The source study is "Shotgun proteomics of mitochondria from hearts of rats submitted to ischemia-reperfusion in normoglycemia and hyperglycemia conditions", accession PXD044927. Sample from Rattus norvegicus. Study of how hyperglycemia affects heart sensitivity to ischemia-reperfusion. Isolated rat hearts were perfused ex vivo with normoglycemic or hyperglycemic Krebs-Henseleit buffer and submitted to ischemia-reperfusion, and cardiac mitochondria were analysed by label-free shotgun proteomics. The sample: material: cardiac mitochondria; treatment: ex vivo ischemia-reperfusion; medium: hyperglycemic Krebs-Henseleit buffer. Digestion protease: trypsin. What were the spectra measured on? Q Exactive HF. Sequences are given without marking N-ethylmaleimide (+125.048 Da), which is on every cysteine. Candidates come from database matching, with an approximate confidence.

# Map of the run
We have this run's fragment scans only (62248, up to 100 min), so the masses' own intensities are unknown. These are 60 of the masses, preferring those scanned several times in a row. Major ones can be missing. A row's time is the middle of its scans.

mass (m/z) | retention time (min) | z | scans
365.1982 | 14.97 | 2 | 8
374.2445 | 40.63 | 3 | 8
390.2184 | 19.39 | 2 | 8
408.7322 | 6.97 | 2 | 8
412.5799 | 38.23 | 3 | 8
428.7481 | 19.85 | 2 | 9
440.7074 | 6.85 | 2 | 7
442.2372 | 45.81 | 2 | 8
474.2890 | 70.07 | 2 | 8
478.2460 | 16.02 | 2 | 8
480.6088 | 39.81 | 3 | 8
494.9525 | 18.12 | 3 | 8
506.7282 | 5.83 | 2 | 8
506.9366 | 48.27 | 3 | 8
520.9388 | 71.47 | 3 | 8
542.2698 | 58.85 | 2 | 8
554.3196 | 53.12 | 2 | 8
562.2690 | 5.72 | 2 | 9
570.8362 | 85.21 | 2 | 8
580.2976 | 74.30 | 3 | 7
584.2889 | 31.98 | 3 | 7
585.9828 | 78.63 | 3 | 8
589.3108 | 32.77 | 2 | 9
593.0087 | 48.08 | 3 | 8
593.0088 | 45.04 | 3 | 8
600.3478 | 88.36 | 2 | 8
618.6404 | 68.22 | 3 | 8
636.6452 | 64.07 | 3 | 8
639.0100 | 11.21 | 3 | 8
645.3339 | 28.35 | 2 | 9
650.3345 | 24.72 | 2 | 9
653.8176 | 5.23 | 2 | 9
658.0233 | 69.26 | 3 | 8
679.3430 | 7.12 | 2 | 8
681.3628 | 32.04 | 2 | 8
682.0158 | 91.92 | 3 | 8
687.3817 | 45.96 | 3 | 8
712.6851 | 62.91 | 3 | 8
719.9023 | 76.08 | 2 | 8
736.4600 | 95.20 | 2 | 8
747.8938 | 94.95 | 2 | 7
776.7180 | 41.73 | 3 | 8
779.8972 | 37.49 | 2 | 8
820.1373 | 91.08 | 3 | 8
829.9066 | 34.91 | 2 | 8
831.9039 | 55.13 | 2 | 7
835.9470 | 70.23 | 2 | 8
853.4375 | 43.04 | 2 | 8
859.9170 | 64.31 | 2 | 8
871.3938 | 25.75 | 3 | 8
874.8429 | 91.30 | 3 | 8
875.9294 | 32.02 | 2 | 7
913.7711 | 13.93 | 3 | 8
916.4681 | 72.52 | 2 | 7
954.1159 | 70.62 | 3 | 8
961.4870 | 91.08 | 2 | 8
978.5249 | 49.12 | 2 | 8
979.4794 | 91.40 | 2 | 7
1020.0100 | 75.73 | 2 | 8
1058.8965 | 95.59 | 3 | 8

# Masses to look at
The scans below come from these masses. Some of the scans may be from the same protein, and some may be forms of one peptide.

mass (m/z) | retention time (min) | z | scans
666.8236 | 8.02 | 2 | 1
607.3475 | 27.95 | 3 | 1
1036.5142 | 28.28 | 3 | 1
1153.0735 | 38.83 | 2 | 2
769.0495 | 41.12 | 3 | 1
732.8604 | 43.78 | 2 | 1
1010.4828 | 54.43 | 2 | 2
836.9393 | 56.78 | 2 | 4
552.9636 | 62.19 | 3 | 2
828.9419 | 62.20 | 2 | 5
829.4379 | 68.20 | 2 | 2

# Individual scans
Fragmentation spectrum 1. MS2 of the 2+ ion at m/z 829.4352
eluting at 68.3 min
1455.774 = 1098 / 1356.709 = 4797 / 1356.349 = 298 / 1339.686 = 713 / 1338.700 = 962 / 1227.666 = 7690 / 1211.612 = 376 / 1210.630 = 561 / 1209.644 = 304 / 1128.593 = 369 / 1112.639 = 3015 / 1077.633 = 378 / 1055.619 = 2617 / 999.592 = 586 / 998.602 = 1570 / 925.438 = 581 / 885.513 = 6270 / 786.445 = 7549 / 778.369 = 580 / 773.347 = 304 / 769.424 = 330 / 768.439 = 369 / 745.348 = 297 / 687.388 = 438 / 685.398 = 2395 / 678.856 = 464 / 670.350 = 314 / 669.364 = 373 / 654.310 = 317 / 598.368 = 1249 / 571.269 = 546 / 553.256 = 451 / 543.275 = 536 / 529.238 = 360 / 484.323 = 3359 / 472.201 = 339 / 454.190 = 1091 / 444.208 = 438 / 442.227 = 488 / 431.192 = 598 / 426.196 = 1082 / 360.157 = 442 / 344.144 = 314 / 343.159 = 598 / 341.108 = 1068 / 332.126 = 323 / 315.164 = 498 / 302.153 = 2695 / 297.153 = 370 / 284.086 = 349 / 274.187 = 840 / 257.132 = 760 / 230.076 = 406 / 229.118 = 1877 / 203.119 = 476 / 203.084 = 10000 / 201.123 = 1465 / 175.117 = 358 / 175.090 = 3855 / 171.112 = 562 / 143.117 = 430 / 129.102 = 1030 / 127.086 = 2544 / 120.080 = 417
Candidate sequences:
#1 AMVEN[Deamidated]GGLVTSNPLRV (confidence 99%)
Matched peaks:
| m/z | ion |
|---|---|
| 203.084 | b2+ |
| 1227.666 | y12+ |
| 786.445 | y7+ |
| 885.513 | y8+ |
| 1356.709 | y13+ |
| 175.090 | a2+ |
| 484.323 | y4+ |
| 1112.639 | y11+ |
| 302.153 | b3+ |
| 1055.619 | y10+ |
| 685.398 | y6+ |
| 229.118 | int VE |
| 998.602 | y9+ |
| 201.123 | int VT |
| 598.368 | y5+ |
| 1455.774 | y14+ |
| 1338.700 | y13-H2O+ |
| 274.187 | y2+ |
| 1339.686 | y13-NH3+ |
| 343.159 | int N[Deamidated]GGL |
| 431.192 | b4+ |
| 171.112 | int GL |
| 1210.630 | y12-NH3+ |
| 678.856 | y13++ |
| 360.157 | int MVE |
| 143.117 | int GL-CO |
| 230.076 | int N[Deamidated]GG |
| 768.439 | y7-H2O+ |
| 769.424 | y7-NH3+ |
| 344.144 | int VEN[Deamidated] |
| 670.350 | y13-NH3++ |
| 773.347 | b8+ |
| 1209.644 | y12-H2O+ |
| 745.348 | a8+ |

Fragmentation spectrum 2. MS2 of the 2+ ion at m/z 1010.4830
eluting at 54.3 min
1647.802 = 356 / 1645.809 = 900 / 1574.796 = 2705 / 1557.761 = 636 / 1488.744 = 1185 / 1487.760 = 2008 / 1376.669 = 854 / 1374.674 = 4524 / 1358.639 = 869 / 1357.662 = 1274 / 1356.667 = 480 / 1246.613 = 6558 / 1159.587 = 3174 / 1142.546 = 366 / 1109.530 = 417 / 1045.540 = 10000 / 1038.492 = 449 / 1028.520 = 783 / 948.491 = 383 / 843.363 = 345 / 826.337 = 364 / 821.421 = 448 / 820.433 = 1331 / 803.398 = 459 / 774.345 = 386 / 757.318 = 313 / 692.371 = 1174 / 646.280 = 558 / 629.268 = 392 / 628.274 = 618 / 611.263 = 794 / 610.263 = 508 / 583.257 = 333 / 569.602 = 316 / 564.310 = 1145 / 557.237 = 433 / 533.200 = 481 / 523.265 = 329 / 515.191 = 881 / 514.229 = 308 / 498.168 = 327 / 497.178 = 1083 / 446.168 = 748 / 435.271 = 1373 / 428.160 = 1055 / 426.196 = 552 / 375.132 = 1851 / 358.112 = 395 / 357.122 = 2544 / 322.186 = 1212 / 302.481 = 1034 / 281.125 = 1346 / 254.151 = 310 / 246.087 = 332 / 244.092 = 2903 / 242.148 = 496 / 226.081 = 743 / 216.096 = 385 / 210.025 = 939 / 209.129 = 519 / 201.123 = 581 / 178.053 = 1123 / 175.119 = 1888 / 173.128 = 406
Candidate sequences:
#1 ENMASLQSNPQQQELFR (confidence 99%)
Matched peaks:
| m/z | ion |
|---|---|
| 1045.540 | y8+ |
| 1246.613 | y10+ |
| 1374.674 | y11+ |
| 1159.587 | y9+ |
| 244.092 | b2+ |
| 1574.796 | y13+ |
| 357.122 | b3-H2O+ |
| 1487.760 | y12+ |
| 175.119 | y1+ |
| 375.132 | b3+ |
| 435.271 | y3+ |
| 820.433 | y6+ |
| 1357.662 | y11-NH3+ |
| 322.186 | y2+ |
| 692.371 | y5+ |
| 564.310 | y4+ |
| 428.160 | b4-H2O+ |
| 1645.809 | y14+ |
| 515.191 | b5-H2O+ |
| 1028.520 | y8-NH3+ |
| 446.168 | b4+ |
| 226.081 | b2-H2O+ |
| 1557.761 | y13-NH3+ |
| 628.274 | b6-H2O+ |
| 201.123 | int SL |
| 646.280 | b6+ |
| 242.148 | int LQ |
| 533.200 | b5+ |
| 1356.667 | y11-H2O+ |
| 803.398 | y6-NH3+ |
| 173.128 | int SL-CO |
| 358.112 | b3-NH3+ |
| 629.268 | b6-NH3+ |
| 774.345 | b7+ |
| 216.096 | a2+ |
| 948.491 | y7+ |
| 1142.546 | y9-NH3+ |
| 843.363 | b8-H2O+ |
| 757.318 | b7-NH3+ |

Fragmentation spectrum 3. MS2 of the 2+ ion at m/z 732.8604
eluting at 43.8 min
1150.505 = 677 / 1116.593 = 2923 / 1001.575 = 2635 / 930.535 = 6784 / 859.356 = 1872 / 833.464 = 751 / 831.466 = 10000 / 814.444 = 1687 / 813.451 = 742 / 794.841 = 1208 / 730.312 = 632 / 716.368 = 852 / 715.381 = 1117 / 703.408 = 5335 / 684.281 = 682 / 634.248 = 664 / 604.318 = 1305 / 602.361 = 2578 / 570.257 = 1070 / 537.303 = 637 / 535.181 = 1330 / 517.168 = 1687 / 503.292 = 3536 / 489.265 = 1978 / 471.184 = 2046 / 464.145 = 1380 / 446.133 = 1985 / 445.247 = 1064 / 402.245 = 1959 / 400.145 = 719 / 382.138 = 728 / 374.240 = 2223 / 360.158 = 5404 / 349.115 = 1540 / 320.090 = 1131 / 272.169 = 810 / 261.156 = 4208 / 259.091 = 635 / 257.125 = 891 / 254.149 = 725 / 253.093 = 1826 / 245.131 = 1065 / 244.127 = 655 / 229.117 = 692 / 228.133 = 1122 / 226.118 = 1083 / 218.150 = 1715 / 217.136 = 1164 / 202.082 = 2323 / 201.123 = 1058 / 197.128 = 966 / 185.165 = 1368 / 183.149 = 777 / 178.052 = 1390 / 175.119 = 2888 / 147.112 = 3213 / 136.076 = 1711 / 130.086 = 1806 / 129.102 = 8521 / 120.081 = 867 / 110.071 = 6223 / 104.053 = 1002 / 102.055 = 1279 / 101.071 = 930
Candidate sequences:
#1 SGGM[Oxidation]DAVQTVTGGLR (confidence 99%)
Matched peaks:
| m/z | ion |
|---|---|
| 831.466 | y8+ |
| 930.535 | y9+ |
| 703.408 | y7+ |
| 503.292 | y5+ |
| 1116.593 | y11+ |
| 175.119 | y1+ |
| 1001.575 | y10+ |
| 602.361 | y6+ |
| 202.082 | b3+ |
| 471.184 | b6-CH4SO+ |
| 446.133 | b5-H2O+ |
| 402.245 | y4+ |
| 517.168 | b6-H2O+ |
| 814.444 | y8-NH3+ |
| 349.115 | b4+ |
| 464.145 | b5+ |
| 535.181 | b6+ |
| 320.090 | int GM[Oxidation]D |
| 228.133 | int VQ |
| 201.123 | int TV |
| 104.053 | imm M |
| 101.071 | imm Q |
| 813.451 | y8-H2O+ |
| 400.145 | b5-CH4SO+ |
| 634.248 | b7+ |

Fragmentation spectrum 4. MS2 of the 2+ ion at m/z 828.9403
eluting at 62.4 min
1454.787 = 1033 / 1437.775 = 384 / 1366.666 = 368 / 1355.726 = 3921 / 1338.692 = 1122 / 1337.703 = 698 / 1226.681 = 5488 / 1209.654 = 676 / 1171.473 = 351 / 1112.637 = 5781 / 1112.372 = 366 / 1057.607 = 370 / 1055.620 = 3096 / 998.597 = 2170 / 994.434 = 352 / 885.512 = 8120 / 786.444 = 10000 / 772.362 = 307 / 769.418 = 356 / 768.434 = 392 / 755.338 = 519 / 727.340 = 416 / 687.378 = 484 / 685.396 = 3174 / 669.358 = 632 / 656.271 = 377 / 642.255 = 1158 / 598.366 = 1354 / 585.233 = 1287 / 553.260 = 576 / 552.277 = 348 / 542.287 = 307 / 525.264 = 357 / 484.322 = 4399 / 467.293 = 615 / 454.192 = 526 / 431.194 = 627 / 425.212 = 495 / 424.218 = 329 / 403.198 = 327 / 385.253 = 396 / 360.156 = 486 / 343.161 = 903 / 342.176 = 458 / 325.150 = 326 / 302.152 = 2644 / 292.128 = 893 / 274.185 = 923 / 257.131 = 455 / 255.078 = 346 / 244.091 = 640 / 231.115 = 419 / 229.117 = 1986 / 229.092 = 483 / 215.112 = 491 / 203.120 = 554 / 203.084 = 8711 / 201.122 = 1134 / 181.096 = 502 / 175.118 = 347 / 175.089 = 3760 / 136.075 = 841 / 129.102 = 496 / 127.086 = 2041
Against scan 1, the neutral mass is about 0.99 Da lighter. Recurring here: scan 1's y4+, y5+, y6+, y7+, y8+, y9+, y10+ and y11+. Moved by the same mass: that scan's b8+ to 772.362, y12+ to 1226.681, y13+ to 1355.726, y14+ to 1454.787.
Candidate sequences:
#1 AMVENGGLVTSNPLRV (confidence 99%)
Matched peaks:
| m/z | ion |
|---|---|
| 786.444 | y7+ |
| 203.084 | b2+ |
| 885.512 | y8+ |
| 1112.637 | y11+ |
| 1226.681 | y12+ |
| 484.322 | y4+ |
| 1355.726 | y13+ |
| 175.089 | a2+ |
| 685.396 | y6+ |
| 1055.620 | y10+ |
| 302.152 | b3+ |
| 998.597 | y9+ |
| 229.117 | int VE |
| 598.366 | y5+ |
| 585.233 | b6-NH3+ |
| 642.255 | b7-NH3+ |
| 201.122 | int VT |
| 1338.692 | y13-NH3+ |
| 1454.787 | y14+ |
| 274.185 | y2+ |
| 343.161 | int VEN |
| 1337.703 | y13-H2O+ |
| 1209.654 | y12-NH3+ |
| 244.091 | int EN |
| 669.358 | y13-H2O++ |
| 431.194 | b4+ |
| 467.293 | y4-NH3+ |
| 203.120 | int MV-CO |
| 755.338 | b8-NH3+ |
| 360.156 | int MVE |
| 229.092 | int NGG |
| 342.176 | int NGGL |
| 231.115 | int MV |
| 768.434 | y7-H2O+ |
| 1437.775 | y14-NH3+ |
| 1366.666 | b14-NH3+ |
| 769.418 | y7-NH3+ |
| 403.198 | a4+ |
| 325.150 | int VEN-H2O |
| 772.362 | b8+ |

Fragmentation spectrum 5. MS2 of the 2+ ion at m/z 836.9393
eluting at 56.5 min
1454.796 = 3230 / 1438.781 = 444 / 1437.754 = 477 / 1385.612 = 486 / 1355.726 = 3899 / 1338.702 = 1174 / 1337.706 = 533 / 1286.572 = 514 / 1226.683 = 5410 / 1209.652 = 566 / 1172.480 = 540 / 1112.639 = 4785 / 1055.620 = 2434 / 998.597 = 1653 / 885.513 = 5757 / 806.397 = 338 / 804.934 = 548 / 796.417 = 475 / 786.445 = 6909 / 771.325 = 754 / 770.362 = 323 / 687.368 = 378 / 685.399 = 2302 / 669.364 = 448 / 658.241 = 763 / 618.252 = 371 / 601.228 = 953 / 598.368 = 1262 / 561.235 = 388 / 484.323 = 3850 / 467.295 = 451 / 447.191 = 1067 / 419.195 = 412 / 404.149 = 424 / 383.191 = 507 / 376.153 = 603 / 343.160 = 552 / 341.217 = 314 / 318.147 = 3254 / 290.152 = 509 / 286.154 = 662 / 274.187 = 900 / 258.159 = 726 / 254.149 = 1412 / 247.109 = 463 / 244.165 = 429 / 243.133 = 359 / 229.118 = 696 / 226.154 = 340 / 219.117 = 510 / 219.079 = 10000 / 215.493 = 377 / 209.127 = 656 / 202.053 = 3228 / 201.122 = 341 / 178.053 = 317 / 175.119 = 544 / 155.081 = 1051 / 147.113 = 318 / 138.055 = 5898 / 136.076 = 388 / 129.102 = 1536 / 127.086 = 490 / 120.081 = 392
Compared with scan 4, the neutral mass is about 16.00 Da heavier. Recurring here: that scan's y7+, y8+, y9+, y10+, y11+, y12+, y13+ and y14+. Moved by the same mass: scan 4's b2+ to 219.079, b3+ to 318.147, b4+ to 447.191.
Candidate sequences:
#1 AM[Oxidation]VENGGLVTSNPLRV (confidence 99%)
Matched peaks:
| m/z | ion |
|---|---|
| 219.079 | b2+ |
| 786.445 | y7+ |
| 885.513 | y8+ |
| 1226.683 | y12+ |
| 1112.639 | y11+ |
| 1355.726 | y13+ |
| 484.323 | y4+ |
| 318.147 | b3+ |
| 1454.796 | y14+ |
| 1055.620 | y10+ |
| 685.399 | y6+ |
| 998.597 | y9+ |
| 254.149 | b3-CH4SO+ |
| 598.368 | y5+ |
| 1338.702 | y13-NH3+ |
| 447.191 | b4+ |
| 155.081 | b2-CH4SO+ |
| 601.228 | b6-NH3+ |
| 274.187 | y2+ |
| 771.325 | b8-NH3+ |
| 229.118 | int VE |
| 376.153 | int M[Oxidation]VE |
| 1209.652 | y12-NH3+ |
| 343.160 | int VEN |
| 804.934 | prec-CH4SO++ |
| 1337.706 | y13-H2O+ |
| 219.117 | int M[Oxidation]V-CO |
| 290.152 | a3+ |
| 383.191 | b4-CH4SO+ |
| 1437.754 | y14-NH3+ |
| 247.109 | int M[Oxidation]V |
| 467.295 | y4-NH3+ |
| 669.364 | y13-H2O++ |
| 419.195 | a4+ |
| 561.235 | b5+ |
| 618.252 | b6+ |
| 201.122 | int VT |

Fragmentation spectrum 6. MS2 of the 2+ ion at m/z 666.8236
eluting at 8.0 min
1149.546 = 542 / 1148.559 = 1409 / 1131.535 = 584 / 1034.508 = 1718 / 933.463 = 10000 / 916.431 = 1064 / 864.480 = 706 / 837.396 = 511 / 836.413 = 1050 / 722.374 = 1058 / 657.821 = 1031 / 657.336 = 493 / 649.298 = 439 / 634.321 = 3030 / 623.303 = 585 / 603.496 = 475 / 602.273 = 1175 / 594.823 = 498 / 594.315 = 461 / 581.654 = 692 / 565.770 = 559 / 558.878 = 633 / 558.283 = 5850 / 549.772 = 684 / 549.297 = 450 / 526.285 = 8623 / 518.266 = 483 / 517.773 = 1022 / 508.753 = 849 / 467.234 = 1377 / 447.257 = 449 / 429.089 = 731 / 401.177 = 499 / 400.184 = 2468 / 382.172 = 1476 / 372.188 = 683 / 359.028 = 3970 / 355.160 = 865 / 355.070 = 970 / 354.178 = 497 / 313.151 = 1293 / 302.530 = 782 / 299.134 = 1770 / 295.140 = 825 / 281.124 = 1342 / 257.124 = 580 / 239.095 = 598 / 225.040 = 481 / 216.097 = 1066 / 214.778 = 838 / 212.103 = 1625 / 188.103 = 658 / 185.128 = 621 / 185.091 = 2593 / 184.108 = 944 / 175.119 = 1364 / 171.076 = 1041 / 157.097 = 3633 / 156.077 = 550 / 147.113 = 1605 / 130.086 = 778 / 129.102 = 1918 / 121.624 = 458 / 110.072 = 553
Candidate sequences:
#1 SPNTPNSSTNSVK (confidence 99%)
Matched peaks:
| m/z | ion |
|---|---|
| 933.463 | y9+ |
| 157.097 | a2+ |
| 185.091 | b2+ |
| 400.184 | b4+ |
| 129.102 | y1-H2O+ |
| 299.134 | b3+ |
| 1034.508 | y10+ |
| 212.103 | int PN |
| 147.113 | y1+ |
| 382.172 | b4-H2O+ |
| 1148.559 | y11+ |
| 467.234 | y9++ |
| 281.124 | b3-H2O+ |
| 313.151 | int PNT |
| 216.097 | int NT |
| 916.431 | y9-NH3+ |
| 722.374 | y7+ |
| 836.413 | y8+ |
| 657.821 | prec-H2O++ |
| 184.108 | int PN-CO |
| 508.753 | y10-H2O++ |
| 295.140 | int PNT-H2O |
| 130.086 | y1-NH3+ |
| 372.188 | a4+ |
| 188.103 | int NT-CO |
| 623.303 | y12++ |
| 1131.535 | y11-NH3+ |
| 565.770 | y11-H2O++ |
| 447.257 | y4+ |

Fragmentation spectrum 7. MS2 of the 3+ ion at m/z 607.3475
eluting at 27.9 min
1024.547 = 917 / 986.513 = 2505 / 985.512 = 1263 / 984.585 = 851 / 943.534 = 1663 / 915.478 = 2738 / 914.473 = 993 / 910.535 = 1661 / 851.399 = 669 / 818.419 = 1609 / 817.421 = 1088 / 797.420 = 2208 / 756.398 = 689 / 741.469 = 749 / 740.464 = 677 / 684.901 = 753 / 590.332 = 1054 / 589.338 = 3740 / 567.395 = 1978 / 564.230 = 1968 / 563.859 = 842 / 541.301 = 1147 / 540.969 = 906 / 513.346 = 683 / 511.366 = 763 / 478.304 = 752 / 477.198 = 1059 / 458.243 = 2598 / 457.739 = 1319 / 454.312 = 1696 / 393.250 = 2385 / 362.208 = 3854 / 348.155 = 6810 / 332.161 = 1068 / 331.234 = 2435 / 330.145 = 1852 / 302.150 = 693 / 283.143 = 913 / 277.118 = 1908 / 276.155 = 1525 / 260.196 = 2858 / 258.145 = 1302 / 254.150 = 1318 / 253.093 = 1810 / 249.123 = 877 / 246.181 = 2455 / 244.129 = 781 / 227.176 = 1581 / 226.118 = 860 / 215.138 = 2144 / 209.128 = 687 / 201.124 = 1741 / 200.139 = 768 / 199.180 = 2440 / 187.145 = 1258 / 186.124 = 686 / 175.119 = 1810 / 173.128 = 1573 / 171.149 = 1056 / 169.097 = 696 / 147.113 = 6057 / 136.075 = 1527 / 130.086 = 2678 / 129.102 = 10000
Candidate sequences:
#1 VVHDPSKLPPREGFLK with an M+1 precursor (confidence 75%)
Matched peaks:
| m/z | ion |
|---|---|
| 129.102 | y1-H2O+ |
| 147.113 | y1+ |
| 260.196 | y2+ |
| 130.086 | y1-NH3+ |
| 943.534 | y8+ |
| 541.301 | y14+++ 13C |
| 171.149 | a2+ |
| 540.969 | y14+++ |
| 226.118 | b4++ |
| 684.901 | y12++ |

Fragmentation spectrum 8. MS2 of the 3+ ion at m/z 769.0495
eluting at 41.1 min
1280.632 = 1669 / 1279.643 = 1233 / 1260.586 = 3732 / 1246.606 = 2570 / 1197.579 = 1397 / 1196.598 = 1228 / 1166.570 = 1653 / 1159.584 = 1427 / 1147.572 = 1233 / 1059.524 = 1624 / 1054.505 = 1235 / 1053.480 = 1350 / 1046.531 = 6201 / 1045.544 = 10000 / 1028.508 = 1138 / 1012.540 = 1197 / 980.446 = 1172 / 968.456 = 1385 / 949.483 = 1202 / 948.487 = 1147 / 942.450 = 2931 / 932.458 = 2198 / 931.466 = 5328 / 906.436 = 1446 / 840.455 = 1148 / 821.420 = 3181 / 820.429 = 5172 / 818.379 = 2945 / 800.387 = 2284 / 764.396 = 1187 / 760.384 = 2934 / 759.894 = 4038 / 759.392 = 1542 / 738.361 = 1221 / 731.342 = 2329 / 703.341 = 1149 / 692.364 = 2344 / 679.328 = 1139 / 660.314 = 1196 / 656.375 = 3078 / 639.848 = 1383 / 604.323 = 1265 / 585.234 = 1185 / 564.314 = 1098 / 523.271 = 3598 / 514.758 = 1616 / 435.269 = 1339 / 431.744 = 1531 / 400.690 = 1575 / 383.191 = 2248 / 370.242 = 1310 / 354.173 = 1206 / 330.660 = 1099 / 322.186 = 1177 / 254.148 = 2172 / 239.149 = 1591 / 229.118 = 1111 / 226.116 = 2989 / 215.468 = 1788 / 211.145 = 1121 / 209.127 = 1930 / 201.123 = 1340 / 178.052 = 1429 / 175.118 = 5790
Against scan 2, this peptide measures about 285.18 Da heavier. Shared peaks include scan 2's y3+, y4+, y5+, y6+, y7+, y8+, y9+ and y10+. Moved by the same mass: scan 2's b3+ to 660.314 (b5+ here), b4+ to 731.342 (b6+ here), b5+ to 818.379 (b7+ here), b6+ to 931.466 (b8+ here), b7+ to 1059.524 (b9+ here).
Candidate sequences:
#1 IRENM[Oxidation]ASLQSNPQQQELFR (confidence 99%)
Matched peaks:
| m/z | ion |
|---|---|
| 1045.544 | y8+ |
| 175.118 | y1+ |
| 931.466 | b8+ |
| 820.429 | y6+ |
| 1260.586 | b11+ |
| 523.271 | y8++ |
| 226.116 | int PQ |
| 818.379 | b7+ |
| 1246.606 | y10+ |
| 692.364 | y5+ |
| 731.342 | b6+ |
| 1059.524 | b9+ |
| 514.758 | y8-NH3++ |
| 400.690 | b7-H2O++ |
| 1159.584 | y9+ |
| 201.123 | int SL |
| 435.269 | y3+ |
| 1196.598 | b11-CH4SO+ |
| 354.173 | int PQQ |
| 949.483 | y7+ 13C |
| 660.314 | b5+ |
| 322.186 | y2+ |
| 948.487 | y7+ |
| 679.328 | b12++ |
| 1028.508 | y8-NH3+ |
| 330.660 | b5++ |
| 564.314 | y4+ |

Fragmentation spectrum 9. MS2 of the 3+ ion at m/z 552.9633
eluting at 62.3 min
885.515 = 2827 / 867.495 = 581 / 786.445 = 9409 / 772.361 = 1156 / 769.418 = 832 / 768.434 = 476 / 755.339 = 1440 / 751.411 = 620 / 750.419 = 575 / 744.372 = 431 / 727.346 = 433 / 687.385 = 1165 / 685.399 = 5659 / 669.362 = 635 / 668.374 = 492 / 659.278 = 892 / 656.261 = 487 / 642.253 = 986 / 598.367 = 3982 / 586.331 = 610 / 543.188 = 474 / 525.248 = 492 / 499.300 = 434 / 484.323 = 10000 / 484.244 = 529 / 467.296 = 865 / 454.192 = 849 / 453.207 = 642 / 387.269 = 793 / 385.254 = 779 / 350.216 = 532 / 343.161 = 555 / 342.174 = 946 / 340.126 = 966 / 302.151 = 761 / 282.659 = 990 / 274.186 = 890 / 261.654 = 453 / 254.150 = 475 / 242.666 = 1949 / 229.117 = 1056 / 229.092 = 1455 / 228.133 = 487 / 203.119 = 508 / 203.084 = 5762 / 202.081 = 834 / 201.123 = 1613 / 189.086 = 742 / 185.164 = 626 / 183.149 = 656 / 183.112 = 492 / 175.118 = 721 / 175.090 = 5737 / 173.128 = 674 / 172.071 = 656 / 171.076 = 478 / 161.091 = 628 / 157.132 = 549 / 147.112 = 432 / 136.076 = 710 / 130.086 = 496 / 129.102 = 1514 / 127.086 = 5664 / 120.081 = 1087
The same neutral mass as scan 4, at another charge and at about the same time. Recurring here: scan 4's b3+, b8+, y2+, y4+, y5+, y6+, y7+ and y8+.
Candidate sequences:
#1 AMVENGGLVTSNPLRV (confidence 99%)
Matched peaks:
| m/z | ion |
|---|---|
| 484.323 | y4+ |
| 786.445 | y7+ |
| 203.084 | b2+ |
| 175.090 | a2+ |
| 685.399 | y6+ |
| 598.367 | y5+ |
| 885.515 | y8+ |
| 242.666 | y4++ |
| 201.123 | int VT |
| 229.092 | int NGG |
| 755.339 | b8-NH3+ |
| 772.361 | b8+ |
| 229.117 | int VE |
| 642.253 | b7-NH3+ |
| 342.174 | int NGGL |
| 659.278 | b7+ |
| 274.186 | y2+ |
| 467.296 | y4-NH3+ |
| 202.081 | int SN |
| 769.418 | y7-NH3+ |
| 387.269 | y3+ |
| 302.151 | b3+ |
| 189.086 | int TS |
| 173.128 | int VT-CO |
| 172.071 | int NG |
| 669.362 | y13-H2O++ |
| 161.091 | int TS-CO |
| 867.495 | y8-H2O+ |
| 343.161 | int VEN |
| 183.112 | int VT-H2O |
| 668.374 | y6-NH3+ |
| 228.133 | int GGL |
| 171.076 | int TS-H2O |
| 768.434 | y7-H2O+ |
| 744.372 | a8+ |

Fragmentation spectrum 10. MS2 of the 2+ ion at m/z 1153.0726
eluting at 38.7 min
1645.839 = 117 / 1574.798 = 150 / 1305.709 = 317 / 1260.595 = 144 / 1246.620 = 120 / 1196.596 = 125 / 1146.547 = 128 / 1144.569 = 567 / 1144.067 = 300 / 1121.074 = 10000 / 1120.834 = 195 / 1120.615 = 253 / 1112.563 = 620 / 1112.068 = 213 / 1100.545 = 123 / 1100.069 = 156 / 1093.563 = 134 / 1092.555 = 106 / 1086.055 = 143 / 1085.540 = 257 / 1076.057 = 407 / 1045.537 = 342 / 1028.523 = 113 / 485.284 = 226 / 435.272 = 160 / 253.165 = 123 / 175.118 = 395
The same neutral mass as scan 8, in a different charge state, but 2 min earlier. The peaks in common include that scan's b11+, y1+, y3+, y8+ and y10+.
Candidate sequences:
#1 IRENM[Oxidation]ASLQSNPQQQELFR (confidence 90%)
Matched peaks:
| m/z | ion |
|---|---|
| 1121.074 | prec-CH4SO++ |
| 1144.569 | prec-NH3++ |
| 175.118 | y1+ |
| 1045.537 | y8+ |
| 1144.067 | prec-H2O++ |
| 435.272 | y3+ |
| 1574.798 | y13+ |
| 1260.595 | b11+ |
| 1146.547 | b10+ |
| 1196.596 | b11-CH4SO+ |
| 253.165 | b2-NH3+ |
| 1246.620 | y10+ |
| 1645.839 | y14+ |
| 1028.523 | y8-NH3+ |

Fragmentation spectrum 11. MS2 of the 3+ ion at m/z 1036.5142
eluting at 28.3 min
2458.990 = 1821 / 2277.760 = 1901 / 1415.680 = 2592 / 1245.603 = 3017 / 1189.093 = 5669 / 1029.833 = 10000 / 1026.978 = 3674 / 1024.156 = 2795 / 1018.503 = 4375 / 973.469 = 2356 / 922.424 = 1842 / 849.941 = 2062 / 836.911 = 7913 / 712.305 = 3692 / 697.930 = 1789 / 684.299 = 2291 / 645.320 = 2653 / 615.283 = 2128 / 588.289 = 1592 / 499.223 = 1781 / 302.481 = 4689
Candidate sequences:
#1 QTFTHNPLLQHDPSRSPNTPNSSTNSVK with an M+3 precursor (confidence 50%)
#2 QTFTHNPLLQ[Deamidated]HDPSRSPNTPNSSTNSVK with an M+2 precursor (confidence 5%)
Matched peaks for the leading candidate:
| m/z | ion |
|---|---|
| 1029.833 | prec-NH3+++ |
| 836.911 | y16++ |
| 712.305 | b6-NH3+ |
| 1026.978 | y19++ |
| 1245.603 | y12+ |
| 1415.680 | b12-NH3+ |
| 615.283 | b5+ |
| 922.424 | b8-NH3+ |

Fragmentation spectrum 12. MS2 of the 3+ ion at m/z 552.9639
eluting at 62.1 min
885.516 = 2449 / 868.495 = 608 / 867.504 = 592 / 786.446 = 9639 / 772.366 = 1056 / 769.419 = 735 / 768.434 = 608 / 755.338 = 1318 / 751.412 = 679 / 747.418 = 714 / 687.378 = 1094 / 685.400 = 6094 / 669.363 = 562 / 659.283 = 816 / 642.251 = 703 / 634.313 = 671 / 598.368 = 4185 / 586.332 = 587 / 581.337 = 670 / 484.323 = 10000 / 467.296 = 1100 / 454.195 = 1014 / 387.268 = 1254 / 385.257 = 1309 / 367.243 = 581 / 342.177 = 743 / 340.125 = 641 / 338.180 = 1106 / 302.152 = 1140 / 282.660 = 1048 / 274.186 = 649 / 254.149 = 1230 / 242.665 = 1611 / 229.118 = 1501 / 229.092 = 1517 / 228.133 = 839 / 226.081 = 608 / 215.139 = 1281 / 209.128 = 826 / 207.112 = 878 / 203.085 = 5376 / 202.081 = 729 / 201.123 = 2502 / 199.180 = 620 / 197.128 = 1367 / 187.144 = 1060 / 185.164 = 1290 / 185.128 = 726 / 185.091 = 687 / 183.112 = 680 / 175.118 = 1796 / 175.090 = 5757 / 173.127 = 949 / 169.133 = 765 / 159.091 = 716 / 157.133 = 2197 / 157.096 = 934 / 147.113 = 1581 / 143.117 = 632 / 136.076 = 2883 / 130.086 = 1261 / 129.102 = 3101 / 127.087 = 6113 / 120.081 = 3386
The same precursor as scan 9 and at about the same time. Shared peaks include that scan's y2+, y3+, y4+, y4++, y5+, y6+, y7+ and y8+.
Candidate sequences:
#1 AMVENGGLVTSNPLRV (confidence 99%)
Matched peaks:
| m/z | ion |
|---|---|
| 484.323 | y4+ |
| 786.446 | y7+ |
| 685.400 | y6+ |
| 175.090 | a2+ |
| 203.085 | b2+ |
| 598.368 | y5+ |
| 201.123 | int VT |
| 885.516 | y8+ |
| 242.665 | y4++ |
| 229.092 | int NGG |
| 229.118 | int VE |
| 755.338 | b8-NH3+ |
| 387.268 | y3+ |
| 302.152 | b3+ |
| 467.296 | y4-NH3+ |
| 772.366 | b8+ |
| 173.127 | int VT-CO |
| 228.133 | int GGL |
| 659.283 | b7+ |
| 342.177 | int NGGL |
| 769.419 | y7-NH3+ |
| 202.081 | int SN |
| 642.251 | b7-NH3+ |
| 183.112 | int VT-H2O |
| 581.337 | y5-NH3+ |
| 274.186 | y2+ |
| 868.495 | y8-NH3+ |
| 768.434 | y7-H2O+ |
| 867.504 | y8-H2O+ |
| 367.243 | int PLR |
| 669.363 | y13-H2O++ |

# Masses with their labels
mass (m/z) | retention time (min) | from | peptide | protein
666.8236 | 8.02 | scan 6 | SPNTPNSSTNSVK | Oxa1l
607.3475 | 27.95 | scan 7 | VVHDPSKLPPREGFLK with an M+1 precursor (uncertain) | Oxa1l, if the peptide is right
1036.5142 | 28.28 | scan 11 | QTFTHNPLLQHDPSRSPNTPNSSTNSVK with an M+3 precursor (uncertain) | Oxa1l, if the peptide is right
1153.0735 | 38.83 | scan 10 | IRENM[Oxidation]ASLQSNPQQQELFR | Acadvl
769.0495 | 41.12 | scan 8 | IRENM[Oxidation]ASLQSNPQQQELFR | Acadvl
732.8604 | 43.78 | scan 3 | SGGM[Oxidation]DAVQTVTGGLR | Ehd4
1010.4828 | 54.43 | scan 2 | ENMASLQSNPQQQELFR | Acadvl
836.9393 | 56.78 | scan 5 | AM[Oxidation]VENGGLVTSNPLRV | Acadvl
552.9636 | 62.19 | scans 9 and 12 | AMVENGGLVTSNPLRV | Acadvl
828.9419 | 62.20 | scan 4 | AMVENGGLVTSNPLRV | Acadvl
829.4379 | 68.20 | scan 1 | AMVEN[Deamidated]GGLVTSNPLRV | Acadvl

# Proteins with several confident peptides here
- Scans 1, 2, 4, 5, 8, 9, 10 and 12: 3 peptides of Very long-chain specific acyl-CoA dehydrogenase, mitochondrial (Acadvl, P45953). These scans cover residues 614-632 and 640-655 of its 655 residues.